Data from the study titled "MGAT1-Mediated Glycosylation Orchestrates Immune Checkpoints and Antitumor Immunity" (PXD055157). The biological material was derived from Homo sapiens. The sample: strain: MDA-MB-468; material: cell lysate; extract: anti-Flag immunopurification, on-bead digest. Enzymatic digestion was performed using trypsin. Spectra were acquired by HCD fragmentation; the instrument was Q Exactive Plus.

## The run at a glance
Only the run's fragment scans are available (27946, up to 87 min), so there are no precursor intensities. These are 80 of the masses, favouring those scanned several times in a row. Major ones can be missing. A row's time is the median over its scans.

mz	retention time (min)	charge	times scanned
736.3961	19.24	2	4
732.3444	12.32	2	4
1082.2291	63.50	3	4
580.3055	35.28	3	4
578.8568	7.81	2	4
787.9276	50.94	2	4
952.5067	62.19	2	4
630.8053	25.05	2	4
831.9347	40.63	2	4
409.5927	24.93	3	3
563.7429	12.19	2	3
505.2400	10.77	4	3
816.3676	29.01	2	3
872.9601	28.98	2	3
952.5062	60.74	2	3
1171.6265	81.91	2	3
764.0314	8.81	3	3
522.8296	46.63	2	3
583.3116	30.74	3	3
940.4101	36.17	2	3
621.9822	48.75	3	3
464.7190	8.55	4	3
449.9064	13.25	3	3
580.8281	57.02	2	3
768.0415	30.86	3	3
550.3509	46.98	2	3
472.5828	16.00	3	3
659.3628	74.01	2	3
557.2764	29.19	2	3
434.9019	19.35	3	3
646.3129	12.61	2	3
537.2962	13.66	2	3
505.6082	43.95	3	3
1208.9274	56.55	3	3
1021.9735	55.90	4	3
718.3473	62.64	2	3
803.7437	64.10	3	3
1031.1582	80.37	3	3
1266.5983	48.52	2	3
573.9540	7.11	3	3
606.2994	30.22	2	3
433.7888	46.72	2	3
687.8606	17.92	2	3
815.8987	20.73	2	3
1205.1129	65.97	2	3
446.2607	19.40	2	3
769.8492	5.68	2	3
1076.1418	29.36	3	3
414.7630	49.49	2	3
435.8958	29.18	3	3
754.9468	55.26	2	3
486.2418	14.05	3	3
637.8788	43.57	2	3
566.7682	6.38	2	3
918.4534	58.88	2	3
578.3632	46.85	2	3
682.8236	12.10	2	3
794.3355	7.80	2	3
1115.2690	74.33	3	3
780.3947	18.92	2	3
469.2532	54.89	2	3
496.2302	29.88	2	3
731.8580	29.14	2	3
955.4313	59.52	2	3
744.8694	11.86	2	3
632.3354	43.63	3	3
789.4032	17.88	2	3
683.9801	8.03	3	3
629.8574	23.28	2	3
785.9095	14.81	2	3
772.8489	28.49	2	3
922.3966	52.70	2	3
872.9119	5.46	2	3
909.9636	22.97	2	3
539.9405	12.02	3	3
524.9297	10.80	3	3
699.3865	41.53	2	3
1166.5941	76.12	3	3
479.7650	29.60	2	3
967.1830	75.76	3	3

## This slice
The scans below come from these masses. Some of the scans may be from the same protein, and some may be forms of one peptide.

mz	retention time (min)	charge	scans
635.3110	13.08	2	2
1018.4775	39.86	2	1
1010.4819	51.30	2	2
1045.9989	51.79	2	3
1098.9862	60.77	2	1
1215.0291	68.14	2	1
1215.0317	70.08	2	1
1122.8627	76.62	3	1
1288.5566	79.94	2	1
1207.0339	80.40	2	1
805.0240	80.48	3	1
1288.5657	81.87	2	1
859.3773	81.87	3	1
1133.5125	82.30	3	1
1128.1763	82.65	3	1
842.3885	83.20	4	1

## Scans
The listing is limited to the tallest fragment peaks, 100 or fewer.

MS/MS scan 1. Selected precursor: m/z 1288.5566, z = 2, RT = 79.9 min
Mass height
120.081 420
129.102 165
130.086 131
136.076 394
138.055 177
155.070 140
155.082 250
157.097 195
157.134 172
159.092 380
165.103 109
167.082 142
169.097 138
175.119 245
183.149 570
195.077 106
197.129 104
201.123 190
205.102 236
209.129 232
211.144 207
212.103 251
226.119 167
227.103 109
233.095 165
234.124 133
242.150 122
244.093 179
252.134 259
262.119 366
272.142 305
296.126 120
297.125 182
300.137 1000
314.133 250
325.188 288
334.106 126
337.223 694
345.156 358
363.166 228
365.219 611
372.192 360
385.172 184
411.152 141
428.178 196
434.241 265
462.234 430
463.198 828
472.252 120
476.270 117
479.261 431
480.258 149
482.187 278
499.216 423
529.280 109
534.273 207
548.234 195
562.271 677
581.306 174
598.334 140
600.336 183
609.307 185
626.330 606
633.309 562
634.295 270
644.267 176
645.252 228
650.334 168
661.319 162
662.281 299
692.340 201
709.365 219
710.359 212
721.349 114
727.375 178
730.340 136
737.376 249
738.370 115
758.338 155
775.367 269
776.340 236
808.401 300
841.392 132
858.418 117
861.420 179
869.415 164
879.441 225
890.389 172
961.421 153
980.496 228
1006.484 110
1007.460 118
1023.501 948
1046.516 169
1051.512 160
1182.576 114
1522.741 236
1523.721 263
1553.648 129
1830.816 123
Peak annotations: y2 at 297.125, y7 at 869.415, y9 at 1023.501, b2 at 212.103, b4 at 428.178, b5 at 499.216, b6 at 662.281, b7 at 775.367, b8 at 890.389, b9 at 961.421, b14 at 1553.648, y9-NH3 at 1006.484, b2-NH3 at 195.077, b3-NH3 at 296.126, b4-NH3 at 411.152, b5-NH3 at 482.187, b6-H2O at 644.267, b6-NH3 at 645.252, b7-NH3 at 758.338, int. APG at 226.119, int. PGP at 252.134, int. PTD at 314.133, int. PIN at 325.188, int. DAM(ox) at 334.106, int. NFT-H2O at 345.156, int. NFT at 363.166, int. PGPI at 365.219, int. PTDA at 385.172, int. PGPIN at 479.261, int. PTDAY at 548.234, int. PGPINF at 626.330, int. PTDAYL at 661.319, F immonium at 120.081, Y immonium at 136.076
Likeliest peptide: NPTDAYLDAM(ox)MNEAPGPINFTMF
Confidence in the match: 45%
Lower-ranked matches: NPTDAYLDAMM(ox)NEAPGPINFTMF, 45%
Positional isomers that this scan does not fully resolve.
Source protein: Myosin regulatory light chain 12B (MYL12B, O14950)

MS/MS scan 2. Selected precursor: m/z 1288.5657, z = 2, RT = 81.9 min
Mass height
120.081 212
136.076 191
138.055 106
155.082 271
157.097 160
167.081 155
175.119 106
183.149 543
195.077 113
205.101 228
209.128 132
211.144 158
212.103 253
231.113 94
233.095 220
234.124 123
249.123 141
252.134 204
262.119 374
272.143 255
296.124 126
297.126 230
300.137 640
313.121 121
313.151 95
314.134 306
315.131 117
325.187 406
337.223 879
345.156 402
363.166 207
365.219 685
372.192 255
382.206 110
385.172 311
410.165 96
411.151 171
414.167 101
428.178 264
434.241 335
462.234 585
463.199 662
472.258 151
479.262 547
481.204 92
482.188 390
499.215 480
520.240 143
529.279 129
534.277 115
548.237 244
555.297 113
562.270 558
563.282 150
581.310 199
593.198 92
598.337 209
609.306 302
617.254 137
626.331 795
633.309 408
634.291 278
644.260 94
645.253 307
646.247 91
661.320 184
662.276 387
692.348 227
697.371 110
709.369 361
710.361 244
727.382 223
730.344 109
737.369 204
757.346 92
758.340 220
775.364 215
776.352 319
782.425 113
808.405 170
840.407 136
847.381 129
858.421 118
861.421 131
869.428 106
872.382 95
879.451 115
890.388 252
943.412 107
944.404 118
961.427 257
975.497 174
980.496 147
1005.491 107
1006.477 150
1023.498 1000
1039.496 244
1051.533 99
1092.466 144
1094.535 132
Peak annotations: y2 at 297.126, y7 at 869.428, y9 at 1023.498, y10 at 1094.535, b2 at 212.103, b3 at 313.151, b4 at 428.178, b5 at 499.215, b6 at 662.276, b7 at 775.364, b8 at 890.388, b9 at 961.427, b10 at 1092.466, y9-H2O at 1005.491, y9-NH3 at 1006.477, b2-NH3 at 195.077, b3-NH3 at 296.124, b4-H2O at 410.165, b4-NH3 at 411.151, b5-H2O at 481.204, b5-NH3 at 482.188, b6-NH3 at 645.253, b7-H2O at 757.346, b7-NH3 at 758.340, b8-H2O at 872.382, b9-H2O at 943.412, b9-NH3 at 944.404, int. PGP at 252.134, int. PTD at 314.134, int. NEA at 315.131, int. PIN at 325.187, int. NFT-H2O at 345.156, int. NFT at 363.166, int. PGPI at 365.219, int. GPIN at 382.206, int. PTDA at 385.172, int. PINF at 472.258, int. PGPIN at 479.262, int. PTDAY at 548.237, int. PGPINF at 626.331, int. PTDAYL at 661.320, F immonium at 120.081, Y immonium at 136.076
Likeliest peptide: NPTDAYLDAMM(ox)NEAPGPINFTMF
Confidence in the match: 95%
Lower-ranked matches: none in contention
Source protein: Myosin regulatory light chain 12B (MYL12B, O14950)

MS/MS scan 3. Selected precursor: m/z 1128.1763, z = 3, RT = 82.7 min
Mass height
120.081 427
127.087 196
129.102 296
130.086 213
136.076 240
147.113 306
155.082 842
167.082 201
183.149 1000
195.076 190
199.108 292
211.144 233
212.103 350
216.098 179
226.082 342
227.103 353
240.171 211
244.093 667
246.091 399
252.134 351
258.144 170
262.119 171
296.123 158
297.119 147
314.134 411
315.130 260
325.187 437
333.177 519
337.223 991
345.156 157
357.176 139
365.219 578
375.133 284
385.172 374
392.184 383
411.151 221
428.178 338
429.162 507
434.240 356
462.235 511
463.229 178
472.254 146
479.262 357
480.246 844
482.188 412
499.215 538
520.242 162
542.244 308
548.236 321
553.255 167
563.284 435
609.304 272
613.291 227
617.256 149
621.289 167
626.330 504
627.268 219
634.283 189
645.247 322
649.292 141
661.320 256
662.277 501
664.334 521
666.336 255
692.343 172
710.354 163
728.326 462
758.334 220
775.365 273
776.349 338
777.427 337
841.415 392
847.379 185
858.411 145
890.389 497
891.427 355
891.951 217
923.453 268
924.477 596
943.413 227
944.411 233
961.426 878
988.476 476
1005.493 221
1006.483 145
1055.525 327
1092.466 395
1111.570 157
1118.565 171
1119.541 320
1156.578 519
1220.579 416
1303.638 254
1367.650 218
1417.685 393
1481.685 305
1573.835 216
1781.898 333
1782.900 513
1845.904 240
Compared with scan 2, the neutral mass is about 806.39 Da heavier. Recurring here: scan 2's b2, b4, b5, b6, b7, b8, b9 and b10.
Peak annotations: y1 at 147.113, y3 at 333.177, y4 at 480.246, y6 at 728.326, y7 at 841.415, y8 at 988.476, y10 at 1220.579, y11 at 1367.650, y12 at 1481.685, y16 at 1845.904, y16++ at 923.453, b2 at 212.103, b4 at 428.178, b5 at 499.215, b6 at 662.277, b7 at 775.365, b8 at 890.389, b9 at 961.426, b10 at 1092.466, y1-H2O at 129.102, y1-NH3 at 130.086, y2-H2O at 258.144, y4-H2O at 462.235, y5-CH4SO at 563.284, y6-CH4SO at 664.334, y9-CH4SO at 1055.525, y10-CH4SO at 1156.578, y11-CH4SO at 1303.638, y12-CH4SO at 1417.685, y16-CH4SO at 1781.898, b2-NH3 at 195.076, b3-NH3 at 296.123, b4-NH3 at 411.151, b5-NH3 at 482.188, b6-NH3 at 645.247, b7-NH3 at 758.334, b9-H2O at 943.413, b9-NH3 at 944.411, a6 at 634.283, int. PGP at 252.134, int. NEA-H2O at 297.119, int. PTD at 314.134, int. NEA at 315.130, int. PIN at 325.187, int. PGPI at 365.219, int. MNE at 375.133, int. PTDA at 385.172, int. YLD at 392.184, int. PINF at 472.254, int. PGPIN at 479.262, int. PTDAY at 548.236, int. PGPINF at 626.330, int. PTDAYL at 661.320, F immonium at 120.081, Y immonium at 136.076, y16-CH4SO iso1 at 1782.900
Likeliest peptide: NPTDAYLDAMMNEAPGPINFTMFLTM(ox)FGEK
Confidence in the match: 99%
Lower-ranked matches: none in contention
Source protein: Myosin regulatory light chain 12B (MYL12B, O14950)

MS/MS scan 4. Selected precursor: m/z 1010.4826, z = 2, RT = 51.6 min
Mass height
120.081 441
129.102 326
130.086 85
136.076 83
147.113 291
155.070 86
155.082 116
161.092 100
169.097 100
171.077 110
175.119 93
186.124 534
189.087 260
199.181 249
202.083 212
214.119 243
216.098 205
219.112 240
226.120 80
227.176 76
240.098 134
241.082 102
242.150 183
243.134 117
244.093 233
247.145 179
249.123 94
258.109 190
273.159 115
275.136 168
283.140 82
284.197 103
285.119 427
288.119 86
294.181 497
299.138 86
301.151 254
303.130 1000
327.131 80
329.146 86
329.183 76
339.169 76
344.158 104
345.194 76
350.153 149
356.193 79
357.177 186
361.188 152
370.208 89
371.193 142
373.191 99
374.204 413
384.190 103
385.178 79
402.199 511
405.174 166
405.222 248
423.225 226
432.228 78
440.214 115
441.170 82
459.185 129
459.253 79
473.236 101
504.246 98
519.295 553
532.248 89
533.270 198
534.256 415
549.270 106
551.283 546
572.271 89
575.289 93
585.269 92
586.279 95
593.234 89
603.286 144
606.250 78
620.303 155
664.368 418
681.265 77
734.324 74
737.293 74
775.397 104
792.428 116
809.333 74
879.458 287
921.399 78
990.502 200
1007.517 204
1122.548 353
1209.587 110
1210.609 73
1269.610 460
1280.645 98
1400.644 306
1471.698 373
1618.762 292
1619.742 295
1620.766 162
Peak annotations: y1 at 147.113, y2 at 294.181, y3 at 423.225, y4 at 551.283, y5 at 664.368, y6 at 792.428, y7 at 879.458, y8 at 1007.517, y9 at 1122.548, y10 at 1269.610, y11 at 1400.644, y12 at 1471.698, y13 at 1618.762, b2 at 189.087, b3 at 303.130, b4 at 402.199, b5 at 549.270, b6 at 620.303, y1-H2O at 129.102, y1-NH3 at 130.086, y4-H2O at 533.270, y4-NH3 at 534.256, y6-NH3 at 775.397, b2-H2O at 171.077, b3-H2O at 285.119, b4-H2O at 384.190, b7-NH3 at 734.324, a2 at 161.092, a3 at 275.136, a4 at 374.204, int. NV-CO at 186.124, int. SN at 202.083, int. NV at 214.119, int. QS at 216.098, int. FA at 219.112, int. QE-H2O at 240.098, int. QI at 242.150, int. DQ at 244.093, int. VF at 247.145, int. QE at 258.109, int. SNV-H2O at 283.140, int. SNV at 301.151, int. SQI at 329.183, int. QSQ at 344.158, int. FAM at 350.153, int. NVF at 361.188, int. QIQ at 370.208, int. IQE at 371.193, int. NVFA at 432.228, int. DQSQ at 459.185, F immonium at 120.081
Likeliest peptide: TSNVFAMFDQSQIQEFK
Confidence in the match: 99%
Lower-ranked matches: none in contention
Source protein: Myosin regulatory light chain 12B (MYL12B, O14950) (or a close relative)

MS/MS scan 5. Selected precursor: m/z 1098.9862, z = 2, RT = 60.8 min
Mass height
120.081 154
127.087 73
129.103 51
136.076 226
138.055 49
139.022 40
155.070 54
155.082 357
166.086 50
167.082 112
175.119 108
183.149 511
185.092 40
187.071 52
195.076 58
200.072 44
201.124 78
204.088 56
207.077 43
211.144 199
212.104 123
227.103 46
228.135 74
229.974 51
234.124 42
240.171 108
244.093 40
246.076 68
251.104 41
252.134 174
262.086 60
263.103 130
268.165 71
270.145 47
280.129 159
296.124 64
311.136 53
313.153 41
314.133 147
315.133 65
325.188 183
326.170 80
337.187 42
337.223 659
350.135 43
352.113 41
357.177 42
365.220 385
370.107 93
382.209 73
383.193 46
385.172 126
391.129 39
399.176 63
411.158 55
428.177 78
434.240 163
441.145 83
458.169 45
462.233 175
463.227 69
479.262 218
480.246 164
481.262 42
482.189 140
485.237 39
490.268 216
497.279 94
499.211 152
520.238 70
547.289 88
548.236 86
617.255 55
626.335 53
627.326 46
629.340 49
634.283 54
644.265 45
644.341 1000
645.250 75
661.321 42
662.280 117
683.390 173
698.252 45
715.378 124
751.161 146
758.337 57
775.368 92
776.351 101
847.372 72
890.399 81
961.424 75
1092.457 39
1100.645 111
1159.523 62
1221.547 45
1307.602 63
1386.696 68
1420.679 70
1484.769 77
Relative to scan 2, this peptide measures about 379.16 Da lighter. The peaks in common include scan 2's b3, b4, b5, b6, b7, b8, b9 and b10. Moved by the same mass: scan 2's y7 to 490.268 (y4 here), y9 to 644.341 (y6 here), y10 to 715.378 (y7 here).
Peak annotations: y1 at 166.086, y2 at 280.129, y4 at 490.268, y5 at 547.289, y6 at 644.341, y7 at 715.378, b2 at 212.104, b3 at 313.153, b4 at 428.177, b5 at 499.211, b6 at 662.280, b7 at 775.368, b8 at 890.399, b9 at 961.424, b10 at 1092.457, y2-NH3 at 263.103, b2-NH3 at 195.076, b3-NH3 at 296.124, b4-NH3 at 411.158, b5-NH3 at 482.189, b6-H2O at 644.265, b6-NH3 at 645.250, b7-NH3 at 758.337, a6 at 634.283, int. PGP at 252.134, int. GPI at 268.165, int. PTD at 314.133, int. NEA at 315.133, int. PIN at 325.188, int. DAY at 350.135, int. PGPI at 365.220, int. GPIN at 382.209, int. PTDA at 385.172, int. M(ox)NE at 391.129, int. PGPIN at 479.262, int. PTDAY at 548.236, int. PTDAYL at 661.321, F immonium at 120.081, Y immonium at 136.076
Likeliest peptide: NPTDAYLDAMM(ox)NEAPGPINF
Confidence in the match: 70%
Lower-ranked matches: NPTDAYLDAM(ox)MNEAPGPINF, 25%
Positional isomers that this scan does not fully resolve.
Source protein: Myosin regulatory light chain 12B (MYL12B, O14950)

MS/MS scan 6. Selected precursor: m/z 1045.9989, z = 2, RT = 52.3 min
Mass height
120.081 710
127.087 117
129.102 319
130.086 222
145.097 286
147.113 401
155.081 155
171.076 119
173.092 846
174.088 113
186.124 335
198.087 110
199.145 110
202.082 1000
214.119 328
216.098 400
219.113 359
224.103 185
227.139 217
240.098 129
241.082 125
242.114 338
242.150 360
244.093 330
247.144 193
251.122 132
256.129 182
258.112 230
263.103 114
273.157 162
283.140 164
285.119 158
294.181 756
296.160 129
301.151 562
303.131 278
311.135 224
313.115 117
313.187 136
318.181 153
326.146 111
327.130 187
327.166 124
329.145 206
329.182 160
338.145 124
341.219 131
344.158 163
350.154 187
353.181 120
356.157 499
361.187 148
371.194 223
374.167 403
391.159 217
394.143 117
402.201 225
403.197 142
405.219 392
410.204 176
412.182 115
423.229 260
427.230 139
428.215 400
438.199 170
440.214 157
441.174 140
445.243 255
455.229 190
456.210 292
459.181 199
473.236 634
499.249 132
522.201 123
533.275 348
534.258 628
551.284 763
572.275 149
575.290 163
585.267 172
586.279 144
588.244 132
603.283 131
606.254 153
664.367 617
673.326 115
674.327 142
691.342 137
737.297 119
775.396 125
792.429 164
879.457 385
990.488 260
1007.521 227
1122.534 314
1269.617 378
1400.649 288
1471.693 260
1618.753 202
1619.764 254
Compared with scan 4, this peptide measures about 71.03 Da heavier. The peaks in common include scan 4's y6, y7, y8, y9, y10, y11, y12 and y13. Moved by the same mass: that scan's b3 to 374.167 (b4 here), b4 to 473.236 (b5 here), b6 to 691.342 (b7 here).
Peak annotations: y1 at 147.113, y2 at 294.181, y3 at 423.229, y4 at 551.284, y5 at 664.367, y6 at 792.429, y7 at 879.457, y8 at 1007.521, y9 at 1122.534, y10 at 1269.617, y11 at 1400.649, y12 at 1471.693, y13 at 1618.753, b2 at 173.092, b4 at 374.167, b5 at 473.236, b7 at 691.342, y1-H2O at 129.102, y1-NH3 at 130.086, y3-H2O at 405.219, y4-H2O at 533.275, y4-NH3 at 534.258, y6-NH3 at 775.396, y8-NH3 at 990.488, b2-H2O at 155.081, b3-H2O at 242.114, b4-H2O at 356.157, b5-H2O at 455.229, b5-NH3 at 456.210, b6-NH3 at 603.283, b7-H2O at 673.326, a2 at 145.097, a5 at 445.243, int. SN-CO at 174.088, int. NV-CO at 186.124, int. QS-H2O at 198.087, int. SN at 202.082, int. NV at 214.119, int. QS at 216.098, int. FA at 219.113, int. QI at 242.150, int. DQ at 244.093, int. VF at 247.144, int. FD at 263.103, int. SNV-H2O at 283.140, int. TSN-H2O at 285.119, int. SNV at 301.151, int. TSN at 303.131, int. VFA at 318.181, int. QSQ-H2O at 326.146, int. SQI at 329.182, int. QSQ at 344.158, int. FAM at 350.154, int. IQE-H2O at 353.181, int. NVF at 361.187, int. IQE at 371.194, int. FDQ at 391.159, int. MFD at 394.143, int. TSNV at 402.201, int. DQSQ at 459.181, int. QIQE at 499.249, int. MFDQ at 522.201, F immonium at 120.081, y13 iso1 at 1619.764
Likeliest peptide: ATSNVFAMFDQSQIQEFK
Confidence in the match: 99%
Lower-ranked matches: none in contention
Source protein: Myosin regulatory light chain 12B (MYL12B, O14950) (or a close relative)

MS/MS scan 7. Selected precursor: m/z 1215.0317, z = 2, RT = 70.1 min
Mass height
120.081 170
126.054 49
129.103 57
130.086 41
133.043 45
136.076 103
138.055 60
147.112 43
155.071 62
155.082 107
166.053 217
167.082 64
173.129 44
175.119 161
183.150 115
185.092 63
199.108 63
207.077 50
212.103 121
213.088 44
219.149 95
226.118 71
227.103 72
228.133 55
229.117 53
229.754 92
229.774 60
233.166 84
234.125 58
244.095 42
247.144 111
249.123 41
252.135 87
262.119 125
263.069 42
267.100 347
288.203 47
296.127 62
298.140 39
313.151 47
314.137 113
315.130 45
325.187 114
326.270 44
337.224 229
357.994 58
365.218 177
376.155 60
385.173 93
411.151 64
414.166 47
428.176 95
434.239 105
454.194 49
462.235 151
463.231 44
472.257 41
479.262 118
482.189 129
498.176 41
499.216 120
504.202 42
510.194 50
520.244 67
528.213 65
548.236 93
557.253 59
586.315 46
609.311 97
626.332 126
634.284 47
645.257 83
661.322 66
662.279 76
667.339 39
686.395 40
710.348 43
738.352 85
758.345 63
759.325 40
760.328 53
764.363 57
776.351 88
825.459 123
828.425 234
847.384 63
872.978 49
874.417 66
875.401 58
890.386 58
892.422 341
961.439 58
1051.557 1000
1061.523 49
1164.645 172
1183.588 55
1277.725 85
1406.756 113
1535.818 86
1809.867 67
Relative to scan 2, this peptide measures about 147.07 Da lighter. The peaks in common include scan 2's b2, b3, b4, b5, b6, b8 and b9.
Peak annotations: y1 at 166.053, y2 at 267.100, y3 at 414.166, y4 at 528.213, y6 at 738.352, y8 at 892.422, b2 at 212.103, b3 at 313.151, b4 at 428.176, b5 at 499.216, b6 at 662.279, b8 at 890.386, b9 at 961.439, y8-CH4SO at 828.425, y8-H2O at 874.417, y8-NH3 at 875.401, b3-NH3 at 296.127, b4-NH3 at 411.151, b5-NH3 at 482.189, b6-NH3 at 645.257, b7-NH3 at 758.345, a6 at 634.284, int. APG at 226.118, int. PGP at 252.135, int. EAP at 298.140, int. PTD at 314.137, int. NEA at 315.130, int. PIN at 325.187, int. PGPI at 365.218, int. PTDA at 385.173, int. PINF at 472.257, int. PGPIN at 479.262, int. PTDAY at 548.236, int. PGPINF at 626.332, int. PTDAYL at 661.322, F immonium at 120.081, Y immonium at 136.076
Likeliest peptide: NPTDAYLDAMMNEAPGPINFTM(ox)
Confidence in the match: 99%
Lower-ranked matches: none in contention
Source protein: Myosin regulatory light chain 12B (MYL12B, O14950)

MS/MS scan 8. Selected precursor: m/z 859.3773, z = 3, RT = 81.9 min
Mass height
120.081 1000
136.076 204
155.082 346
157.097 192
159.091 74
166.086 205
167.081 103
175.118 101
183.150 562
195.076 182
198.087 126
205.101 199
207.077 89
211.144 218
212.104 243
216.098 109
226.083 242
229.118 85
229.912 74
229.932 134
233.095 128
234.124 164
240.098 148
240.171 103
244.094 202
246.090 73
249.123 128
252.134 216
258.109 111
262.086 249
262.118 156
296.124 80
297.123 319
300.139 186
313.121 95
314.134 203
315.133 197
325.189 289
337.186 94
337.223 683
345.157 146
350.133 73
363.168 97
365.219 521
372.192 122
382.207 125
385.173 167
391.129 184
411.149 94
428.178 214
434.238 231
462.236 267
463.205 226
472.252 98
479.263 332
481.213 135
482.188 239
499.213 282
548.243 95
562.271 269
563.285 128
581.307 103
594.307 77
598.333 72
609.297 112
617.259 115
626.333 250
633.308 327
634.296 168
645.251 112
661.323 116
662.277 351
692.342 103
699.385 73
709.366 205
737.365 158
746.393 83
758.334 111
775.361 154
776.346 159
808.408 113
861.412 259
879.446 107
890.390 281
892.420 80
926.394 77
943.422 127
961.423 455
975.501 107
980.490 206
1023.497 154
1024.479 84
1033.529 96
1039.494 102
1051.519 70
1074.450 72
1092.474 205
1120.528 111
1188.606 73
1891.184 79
Same neutral mass as scan 2, at another charge and at about the same time. The peaks in common include scan 2's b5, b6, b7, b8, b9, b10, y2 and y9.
Peak annotations: y1 at 166.086, y2 at 297.123, y9 at 1023.497, b2 at 212.104, b4 at 428.178, b5 at 499.213, b6 at 662.277, b7 at 775.361, b8 at 890.390, b9 at 961.423, b10 at 1092.474, b2-NH3 at 195.076, b3-NH3 at 296.124, b4-NH3 at 411.149, b5-NH3 at 482.188, b6-NH3 at 645.251, b7-NH3 at 758.334, b9-H2O at 943.422, b10-H2O at 1074.450, int. PGP at 252.134, int. PTD at 314.134, int. NEA at 315.133, int. PIN at 325.189, int. NFT-H2O at 345.157, int. DAY at 350.133, int. NFT at 363.168, int. PGPI at 365.219, int. GPIN at 382.207, int. PTDA at 385.173, int. M(ox)NE at 391.129, int. PINF at 472.252, int. PGPIN at 479.263, int. PGPINF at 626.333, int. PTDAYL at 661.323, F immonium at 120.081, Y immonium at 136.076
Likeliest peptide: NPTDAYLDAMM(ox)NEAPGPINFTMF
Confidence in the match: 60%
Lower-ranked matches: NPTDAYLDAMMNEAPGPINFTM(ox)F, 35%
Positional isomers that this scan does not fully resolve.
Source protein: Myosin regulatory light chain 12B (MYL12B, O14950)

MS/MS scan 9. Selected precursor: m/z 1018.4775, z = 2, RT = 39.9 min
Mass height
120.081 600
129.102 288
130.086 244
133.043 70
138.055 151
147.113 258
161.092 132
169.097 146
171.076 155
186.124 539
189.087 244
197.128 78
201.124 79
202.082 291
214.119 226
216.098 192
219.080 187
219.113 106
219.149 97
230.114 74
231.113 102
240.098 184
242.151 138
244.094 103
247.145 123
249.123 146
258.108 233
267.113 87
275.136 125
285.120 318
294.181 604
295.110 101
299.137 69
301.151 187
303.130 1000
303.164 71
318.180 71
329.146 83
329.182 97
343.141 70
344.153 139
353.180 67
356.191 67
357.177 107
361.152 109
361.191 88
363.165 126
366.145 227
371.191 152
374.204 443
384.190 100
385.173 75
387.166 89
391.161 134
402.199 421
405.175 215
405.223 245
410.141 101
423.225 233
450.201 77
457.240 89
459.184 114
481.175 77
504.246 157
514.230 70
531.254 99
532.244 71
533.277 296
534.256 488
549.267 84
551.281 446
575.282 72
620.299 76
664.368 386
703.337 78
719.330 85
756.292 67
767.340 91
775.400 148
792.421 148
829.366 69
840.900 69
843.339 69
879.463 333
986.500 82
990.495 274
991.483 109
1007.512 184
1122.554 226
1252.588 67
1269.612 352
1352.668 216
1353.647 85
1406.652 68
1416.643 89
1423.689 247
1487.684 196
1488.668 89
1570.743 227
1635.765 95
Against scan 4, this peptide measures about 15.99 Da heavier. Shared peaks include scan 4's y3, y4, y5, y6, y7, y8, y9 and y10. Moved by the same mass: scan 4's y11 to 1416.643, y12 to 1487.684.
Peak annotations: y1 at 147.113, y2 at 294.181, y3 at 423.225, y4 at 551.281, y5 at 664.368, y6 at 792.421, y7 at 879.463, y8 at 1007.512, y9 at 1122.554, y10 at 1269.612, y11 at 1416.643, y12 at 1487.684, b2 at 189.087, b3 at 303.130, b4 at 402.199, b5 at 549.267, b6 at 620.299, b7 at 767.340, y1-H2O at 129.102, y1-NH3 at 130.086, y4-H2O at 533.277, y4-NH3 at 534.256, y6-NH3 at 775.400, y8-NH3 at 990.495, y10-NH3 at 1252.588, y12-CH4SO at 1423.689, b2-H2O at 171.076, b3-H2O at 285.120, b4-H2O at 384.190, b4-NH3 at 385.173, b5-H2O at 531.254, b5-NH3 at 532.244, b7-CH4SO at 703.337, a2 at 161.092, a3 at 275.136, a4 at 374.204, int. NV-CO at 186.124, int. SN at 202.082, int. NV at 214.119, int. QS at 216.098, int. AM(ox) at 219.080, int. FA at 219.113, int. VF-CO at 219.149, int. QE-CO at 230.114, int. QE-H2O at 240.098, int. QI at 242.151, int. DQ at 244.094, int. VF at 247.145, int. QE at 258.108, int. M(ox)F at 295.110, int. SNV at 301.151, int. VFA at 318.180, int. SQI at 329.182, int. IQE-H2O at 353.180, int. FAM(ox) at 366.145, int. IQE at 371.191, int. QEF-H2O at 387.166, int. FDQ at 391.161, int. QEF at 405.175, int. M(ox)FD at 410.141, int. QSQI at 457.240, int. DQSQ at 459.184, int. AM(ox)FD at 481.175, F immonium at 120.081
Likeliest peptide: TSNVFAM(ox)FDQSQIQEFK
Confidence in the match: 99%
Lower-ranked matches: none in contention
Source protein: Myosin regulatory light chain 12B (MYL12B, O14950) (or a close relative)

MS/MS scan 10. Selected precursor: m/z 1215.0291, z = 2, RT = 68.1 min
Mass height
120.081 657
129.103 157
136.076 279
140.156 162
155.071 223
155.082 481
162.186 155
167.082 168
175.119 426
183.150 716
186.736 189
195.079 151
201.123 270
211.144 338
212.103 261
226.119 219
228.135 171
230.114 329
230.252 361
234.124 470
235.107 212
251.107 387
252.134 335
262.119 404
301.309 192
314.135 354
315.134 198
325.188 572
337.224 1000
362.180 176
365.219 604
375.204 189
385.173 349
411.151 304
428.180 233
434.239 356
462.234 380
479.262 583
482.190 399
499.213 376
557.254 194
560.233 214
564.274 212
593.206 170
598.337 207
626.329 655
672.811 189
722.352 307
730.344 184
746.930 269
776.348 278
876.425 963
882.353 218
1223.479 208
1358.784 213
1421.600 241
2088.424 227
The same precursor as scan 7, but 2 min earlier. A modification may sit on another residue here, which would move the fragments between the two sites. Shared peaks include scan 7's b2, b4 and b5.
Peak annotations: y2 at 251.107, y6 at 722.352, y8 at 876.425, b2 at 212.103, b4 at 428.180, b5 at 499.213, b4-NH3 at 411.151, b5-NH3 at 482.190, int. APG at 226.119, int. PGP at 252.134, int. PTD at 314.135, int. PIN at 325.188, int. PGPI at 365.219, int. INF at 375.204, int. PTDA at 385.173, int. PGPIN at 479.262, int. PGPINF at 626.329, F immonium at 120.081, Y immonium at 136.076
Likeliest peptide: NPTDAYLDAM(ox)MNEAPGPINFTM
Confidence in the match: 55%
Lower-ranked matches: NPTDAYLDAMM(ox)NEAPGPINFTM, 30%
Positional isomers that this scan does not fully resolve.
Source protein: Myosin regulatory light chain 12B (MYL12B, O14950)

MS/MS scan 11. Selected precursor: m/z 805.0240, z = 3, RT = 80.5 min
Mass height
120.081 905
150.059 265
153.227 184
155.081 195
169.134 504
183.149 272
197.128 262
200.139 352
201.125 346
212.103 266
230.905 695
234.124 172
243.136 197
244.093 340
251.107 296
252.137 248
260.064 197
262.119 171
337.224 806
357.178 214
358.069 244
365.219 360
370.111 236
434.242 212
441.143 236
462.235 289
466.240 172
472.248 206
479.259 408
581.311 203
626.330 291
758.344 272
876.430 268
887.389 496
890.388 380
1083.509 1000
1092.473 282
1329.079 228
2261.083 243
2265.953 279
Compared with scan 7, the neutral mass is about 16.00 Da lighter. Shared peaks include scan 7's b2 and b8. Shifted by that mass: that scan's y1 to 150.059, y2 to 251.107, y8 to 876.430.
Peak annotations: y1 at 150.059, y2 at 251.107, y8 at 876.430, b2 at 212.103, b8 at 890.388, b10 at 1092.473, b7-NH3 at 758.344, int. PGP at 252.137, int. PGPI at 365.219, int. PGPIN at 479.259, int. PGPINF at 626.330, F immonium at 120.081
Likeliest peptide: NPTDAYLDAMMNEAPGPINFTM
Confidence in the match: 90%
Lower-ranked matches: none in contention
Source protein: Myosin regulatory light chain 12B (MYL12B, O14950)

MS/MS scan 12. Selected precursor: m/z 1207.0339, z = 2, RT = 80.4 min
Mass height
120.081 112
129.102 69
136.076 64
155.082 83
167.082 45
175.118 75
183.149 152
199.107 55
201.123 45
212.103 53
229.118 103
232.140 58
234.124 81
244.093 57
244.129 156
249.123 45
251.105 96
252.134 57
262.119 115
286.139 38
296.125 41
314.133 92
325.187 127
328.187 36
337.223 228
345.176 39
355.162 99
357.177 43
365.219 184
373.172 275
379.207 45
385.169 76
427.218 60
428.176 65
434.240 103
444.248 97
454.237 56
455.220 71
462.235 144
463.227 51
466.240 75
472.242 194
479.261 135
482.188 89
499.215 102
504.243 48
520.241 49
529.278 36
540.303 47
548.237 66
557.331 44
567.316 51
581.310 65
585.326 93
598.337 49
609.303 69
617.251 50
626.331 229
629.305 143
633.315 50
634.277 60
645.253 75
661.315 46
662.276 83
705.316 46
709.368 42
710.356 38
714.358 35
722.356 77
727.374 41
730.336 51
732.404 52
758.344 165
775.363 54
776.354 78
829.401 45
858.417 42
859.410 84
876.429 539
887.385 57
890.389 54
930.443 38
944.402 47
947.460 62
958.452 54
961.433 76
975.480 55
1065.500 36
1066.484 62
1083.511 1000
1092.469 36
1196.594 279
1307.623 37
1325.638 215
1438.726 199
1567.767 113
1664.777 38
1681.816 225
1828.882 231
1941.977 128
Same neutral mass as scan 11, in a different charge state and at about the same time. Recurring here: that scan's b2, b8, b10, y2 and y8.
Peak annotations: y2 at 251.105, y6 at 722.356, y8 at 876.429, y9 at 947.460, b2 at 212.103, b4 at 428.176, b5 at 499.215, b6 at 662.276, b7 at 775.363, b8 at 890.389, b9 at 961.433, b10 at 1092.469, y8-H2O at 858.417, y8-NH3 at 859.410, y9-NH3 at 930.443, b3-NH3 at 296.125, b5-NH3 at 482.188, b6-NH3 at 645.253, b7-NH3 at 758.344, b9-NH3 at 944.402, int. PGP at 252.134, int. PTD at 314.133, int. PIN at 325.187, int. EAPG at 355.162, int. PGPI at 365.219, int. PTDA at 385.169, int. PGPIN at 479.261, int. PTDAY at 548.237, int. PGPINF at 626.331, int. PTDAYL at 661.315, F immonium at 120.081, Y immonium at 136.076
Likeliest peptide: NPTDAYLDAMMNEAPGPINFTM
Confidence in the match: 99%
Lower-ranked matches: none in contention
Source protein: Myosin regulatory light chain 12B (MYL12B, O14950)

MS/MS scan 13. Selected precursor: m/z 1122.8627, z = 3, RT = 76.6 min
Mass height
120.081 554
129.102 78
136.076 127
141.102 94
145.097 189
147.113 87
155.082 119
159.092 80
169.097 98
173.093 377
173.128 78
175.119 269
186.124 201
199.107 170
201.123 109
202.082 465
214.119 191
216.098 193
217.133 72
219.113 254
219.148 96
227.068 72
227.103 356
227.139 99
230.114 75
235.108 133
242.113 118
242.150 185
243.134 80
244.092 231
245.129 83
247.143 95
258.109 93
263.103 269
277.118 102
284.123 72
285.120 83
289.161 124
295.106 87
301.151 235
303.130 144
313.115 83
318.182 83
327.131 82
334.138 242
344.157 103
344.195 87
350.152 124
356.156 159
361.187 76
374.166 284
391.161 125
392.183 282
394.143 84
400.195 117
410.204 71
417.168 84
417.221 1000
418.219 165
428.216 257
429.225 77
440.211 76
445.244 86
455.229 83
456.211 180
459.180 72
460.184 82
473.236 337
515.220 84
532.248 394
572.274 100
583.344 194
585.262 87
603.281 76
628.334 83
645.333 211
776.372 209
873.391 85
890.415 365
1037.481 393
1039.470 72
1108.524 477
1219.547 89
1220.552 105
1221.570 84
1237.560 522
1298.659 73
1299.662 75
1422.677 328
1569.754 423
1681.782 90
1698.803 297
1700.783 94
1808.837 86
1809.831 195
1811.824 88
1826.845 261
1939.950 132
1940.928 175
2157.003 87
Relative to scan 6, this peptide measures about 1275.58 Da heavier. Recurring here: scan 6's b2, b4 and b5. Shifted by that mass: that scan's y1 to 1422.677 (y11 here), y2 to 1569.754 (y12 here), y3 to 1698.803 (y13 here), y4 to 1826.845 (y14 here), y5 to 1939.950 (y15 here).
Peak annotations: y1 at 175.119, y2 at 289.161, y3 at 417.221, y4 at 532.248, y5 at 645.333, y6 at 776.372, y7 at 890.415, y8 at 1037.481, y9 at 1108.524, y10 at 1237.560, y11 at 1422.677, y12 at 1569.754, y13 at 1698.803, y14 at 1826.845, y15 at 1939.950, b2 at 173.093, b4 at 374.166, b5 at 473.236, y3-NH3 at 400.195, y4-NH3 at 515.220, y7-NH3 at 873.391, y10-H2O at 1219.547, y10-NH3 at 1220.552, y13-NH3 at 1681.782, y14-H2O at 1808.837, y14-NH3 at 1809.831, b2-H2O at 155.082, b3-H2O at 242.113, b4-H2O at 356.156, b5-H2O at 455.229, b5-NH3 at 456.211, b6-NH3 at 603.281, a2 at 145.097, a5 at 445.244, int. NV-CO at 186.124, int. SN at 202.082, int. NV at 214.119, int. QS at 216.098, int. FA at 219.113, int. VF-CO at 219.148, int. QE-CO at 230.114, int. FD-CO at 235.108, int. QI at 242.150, int. DQ at 244.092, int. VF at 247.143, int. QE at 258.109, int. FD at 263.103, int. EF at 277.118, int. TSN-H2O at 285.120, int. SNV at 301.151, int. TSN at 303.130, int. VFA at 318.182, int. QSQ at 344.157, int. FAM at 350.152, int. NVF at 361.187, int. FDQ at 391.161, int. MFD at 394.143, int. DQSQ at 459.180, F immonium at 120.081
Likeliest peptide: ATSNVFAMFDQSQIQEFK(cam)EAFNMIDQNR
Confidence in the match: 90%
Lower-ranked matches: none in contention
Source protein: Myosin regulatory light chain 12B (MYL12B, O14950) (or a close relative)

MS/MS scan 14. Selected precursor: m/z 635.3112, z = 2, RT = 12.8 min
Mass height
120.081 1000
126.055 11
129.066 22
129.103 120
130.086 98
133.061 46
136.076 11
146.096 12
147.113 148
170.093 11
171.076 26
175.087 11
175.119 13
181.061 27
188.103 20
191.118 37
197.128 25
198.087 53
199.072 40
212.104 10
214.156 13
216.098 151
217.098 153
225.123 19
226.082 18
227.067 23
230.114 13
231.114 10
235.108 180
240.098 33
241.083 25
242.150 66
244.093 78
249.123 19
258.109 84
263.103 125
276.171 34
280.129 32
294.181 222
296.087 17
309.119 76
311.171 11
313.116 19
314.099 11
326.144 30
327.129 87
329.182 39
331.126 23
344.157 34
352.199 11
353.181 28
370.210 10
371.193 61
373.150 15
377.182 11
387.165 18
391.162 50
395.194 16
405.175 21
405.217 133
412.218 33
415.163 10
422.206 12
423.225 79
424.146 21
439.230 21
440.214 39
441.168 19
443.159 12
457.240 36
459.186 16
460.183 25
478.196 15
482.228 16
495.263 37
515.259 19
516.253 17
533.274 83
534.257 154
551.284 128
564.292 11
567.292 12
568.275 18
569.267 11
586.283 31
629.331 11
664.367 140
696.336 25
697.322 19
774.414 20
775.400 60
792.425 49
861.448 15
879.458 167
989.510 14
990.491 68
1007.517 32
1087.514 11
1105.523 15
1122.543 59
Against scan 4, this peptide measures about 750.34 Da lighter. The peaks in common include that scan's y2, y3, y4, y5, y6, y7, y8 and y9.
Peak annotations: y1 at 147.113, y2 at 294.181, y3 at 423.225, y4 at 551.284, y5 at 664.367, y6 at 792.425, y7 at 879.458, y8 at 1007.517, y9 at 1122.543, b2 at 263.103, b3 at 391.162, b4 at 478.196, y1-H2O at 129.103, y1-NH3 at 130.086, y2-H2O at 276.171, y3-H2O at 405.217, y4-H2O at 533.274, y4-NH3 at 534.257, y6-H2O at 774.414, y6-NH3 at 775.400, y7-H2O at 861.448, y8-H2O at 989.510, y8-NH3 at 990.491, y9-NH3 at 1105.523, b3-H2O at 373.150, b4-H2O at 460.183, a2 at 235.108, int. QS-CO at 188.103, int. QS-H2O at 198.087, int. QI-CO at 214.156, int. QS at 216.098, int. QE-CO at 230.114, int. QE-H2O at 240.098, int. QI at 242.150, int. DQ at 244.093, int. QE at 258.109, int. SQI-H2O at 311.171, int. DQS-H2O at 313.116, int. QSQ-H2O at 326.144, int. SQI at 329.182, int. DQS at 331.126, int. QSQ at 344.157, int. IQE-H2O at 353.181, int. QIQ at 370.210, int. IQE at 371.193, int. QEF-H2O at 387.165, int. QEF at 405.175, int. QSQI at 457.240, int. DQSQ at 459.186, F immonium at 120.081
Likeliest peptide: FDQSQIQEFK
Confidence in the match: 99%
Lower-ranked matches: none in contention
Source protein: Myosin regulatory light chain 12B (MYL12B, O14950) (or a close relative)

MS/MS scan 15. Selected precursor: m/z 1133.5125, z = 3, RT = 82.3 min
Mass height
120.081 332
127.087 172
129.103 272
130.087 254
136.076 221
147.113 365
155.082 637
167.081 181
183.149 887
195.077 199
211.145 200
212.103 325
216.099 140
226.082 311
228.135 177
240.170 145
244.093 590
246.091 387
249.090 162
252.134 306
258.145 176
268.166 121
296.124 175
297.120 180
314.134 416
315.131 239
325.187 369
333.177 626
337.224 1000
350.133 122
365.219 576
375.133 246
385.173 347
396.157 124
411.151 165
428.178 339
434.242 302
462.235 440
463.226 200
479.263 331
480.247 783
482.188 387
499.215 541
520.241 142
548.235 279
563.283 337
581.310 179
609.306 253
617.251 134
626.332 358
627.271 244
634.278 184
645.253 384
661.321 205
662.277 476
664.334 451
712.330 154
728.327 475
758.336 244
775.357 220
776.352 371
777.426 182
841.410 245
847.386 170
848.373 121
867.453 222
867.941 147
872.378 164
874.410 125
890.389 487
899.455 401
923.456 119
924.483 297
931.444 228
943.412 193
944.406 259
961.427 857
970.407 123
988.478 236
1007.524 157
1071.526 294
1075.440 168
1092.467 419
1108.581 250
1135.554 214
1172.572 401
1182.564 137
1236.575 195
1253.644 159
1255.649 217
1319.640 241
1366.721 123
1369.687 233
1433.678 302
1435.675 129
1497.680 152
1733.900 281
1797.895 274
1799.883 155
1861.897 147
Compared with scan 3, the neutral mass is about 16.01 Da heavier. The peaks in common include scan 3's b9, b10, y1, y3, y4, y6, y7 and y8. Moved by the same mass, divided by the ion's charge: scan 3's y10 to 1236.575, y12 to 1497.680, y16 to 1861.897, y16++ to 931.444.
Peak annotations: y1 at 147.113, y3 at 333.177, y4 at 480.247, y6 at 728.327, y7 at 841.410, y8 at 988.478, y10 at 1236.575, y12 at 1497.680, y16 at 1861.897, y16++ at 931.444, b2 at 212.103, b4 at 428.178, b5 at 499.215, b6 at 662.277, b7 at 775.357, b8 at 890.389, b9 at 961.427, b10 at 1092.467, y1-H2O at 129.103, y1-NH3 at 130.087, y2-H2O at 258.145, y4-H2O at 462.235, y4-NH3 at 463.226, y5-CH4SO at 563.283, y6-CH4SO at 664.334, y8-CH4SO at 924.483, y10-CH4SO at 1172.572, y11-CH4SO at 1319.640, y12-CH4SO at 1433.678, y15-NH3++ at 874.410, y16-CH4SO at 1797.895, b2-NH3 at 195.077, b3-NH3 at 296.124, b4-NH3 at 411.151, b5-NH3 at 482.188, b6-NH3 at 645.253, b7-NH3 at 758.336, b8-H2O at 872.378, b9-H2O at 943.412, b9-NH3 at 944.406, b10-NH3 at 1075.440, int. PGP at 252.134, int. GPI at 268.166, int. NEA-H2O at 297.120, int. PTD at 314.134, int. NEA at 315.131, int. PIN at 325.187, int. DAY at 350.133, int. PGPI at 365.219, int. MNE at 375.133, int. PTDA at 385.173, int. FTM(ox) at 396.157, int. PGPIN at 479.263, int. PTDAY at 548.235, int. PGPINF at 626.332, int. PTDAYL at 661.321, F immonium at 120.081, Y immonium at 136.076
Likeliest peptide: NPTDAYLDAMMNEAPGPINFTM(ox)FLTM(ox)FGEK
Confidence in the match: 99%
Lower-ranked matches: none in contention
Source protein: Myosin regulatory light chain 12B (MYL12B, O14950)

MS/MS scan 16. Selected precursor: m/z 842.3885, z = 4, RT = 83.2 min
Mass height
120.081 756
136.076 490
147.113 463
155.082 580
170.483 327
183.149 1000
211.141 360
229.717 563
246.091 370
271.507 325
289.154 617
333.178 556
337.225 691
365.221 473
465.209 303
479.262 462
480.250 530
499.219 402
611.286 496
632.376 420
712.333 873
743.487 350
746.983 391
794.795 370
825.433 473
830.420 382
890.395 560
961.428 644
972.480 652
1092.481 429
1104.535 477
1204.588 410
Compared with scan 3, the neutral mass is about 15.98 Da lighter. Shared peaks include scan 3's b5, b8, b9, b10, y1, y3 and y4. Moved by the same mass: that scan's y6 to 712.333, y7 to 825.433, y8 to 972.480, y10 to 1204.588.
Peak annotations: y1 at 147.113, y3 at 333.178, y4 at 480.250, y5 at 611.286, y6 at 712.333, y7 at 825.433, y8 at 972.480, y10 at 1204.588, b5 at 499.219, b8 at 890.395, b9 at 961.428, b10 at 1092.481, int. PG at 155.082, int. MN at 246.091, int. PGPI at 365.221, int. PGPIN at 479.262, F immonium at 120.081, Y immonium at 136.076
Likeliest peptide: NPTDAYLDAMMNEAPGPINFTMFLTMFGEK
Confidence in the match: 90%
Lower-ranked matches: none in contention
Source protein: Myosin regulatory light chain 12B (MYL12B, O14950)

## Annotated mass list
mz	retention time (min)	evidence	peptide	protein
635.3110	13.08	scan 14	FDQSQIQEFK	MYL12B (or a close relative)
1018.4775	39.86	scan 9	TSNVFAM(ox)FDQSQIQEFK	MYL12B (or a close relative)
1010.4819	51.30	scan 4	TSNVFAMFDQSQIQEFK	MYL12B (or a close relative)
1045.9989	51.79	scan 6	ATSNVFAMFDQSQIQEFK	MYL12B (or a close relative)
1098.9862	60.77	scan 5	NPTDAYLDAMM(ox)NEAPGPINF (site uncertain)	MYL12B
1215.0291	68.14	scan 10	NPTDAYLDAM(ox)MNEAPGPINFTM (site uncertain)	MYL12B
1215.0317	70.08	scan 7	NPTDAYLDAMMNEAPGPINFTM(ox)	MYL12B
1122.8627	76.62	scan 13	ATSNVFAMFDQSQIQEFK(cam)EAFNMIDQNR	MYL12B (or a close relative)
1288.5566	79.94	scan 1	NPTDAYLDAM(ox)MNEAPGPINFTMF (site uncertain)	MYL12B
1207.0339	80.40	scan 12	NPTDAYLDAMMNEAPGPINFTM	MYL12B
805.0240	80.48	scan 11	NPTDAYLDAMMNEAPGPINFTM	MYL12B
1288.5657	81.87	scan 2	NPTDAYLDAMM(ox)NEAPGPINFTMF	MYL12B
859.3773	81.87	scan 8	NPTDAYLDAMM(ox)NEAPGPINFTMF (site uncertain)	MYL12B
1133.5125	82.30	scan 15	NPTDAYLDAMMNEAPGPINFTM(ox)FLTM(ox)FGEK	MYL12B
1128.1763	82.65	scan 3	NPTDAYLDAMMNEAPGPINFTMFLTM(ox)FGEK	MYL12B
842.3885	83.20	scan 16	NPTDAYLDAMMNEAPGPINFTMFLTMFGEK	MYL12B

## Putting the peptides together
- Scans 1, 2, 3, 4, 5, 6, 7, 8, 9, 10, 11, 12, 13, 14, 15 and 16: 8 peptides of Myosin regulatory light chain 12B (MYL12B, O14950). These scans cover residues 18-45 and 64-93 of its 172 residues. 4 of the peptides could also come from a close relative.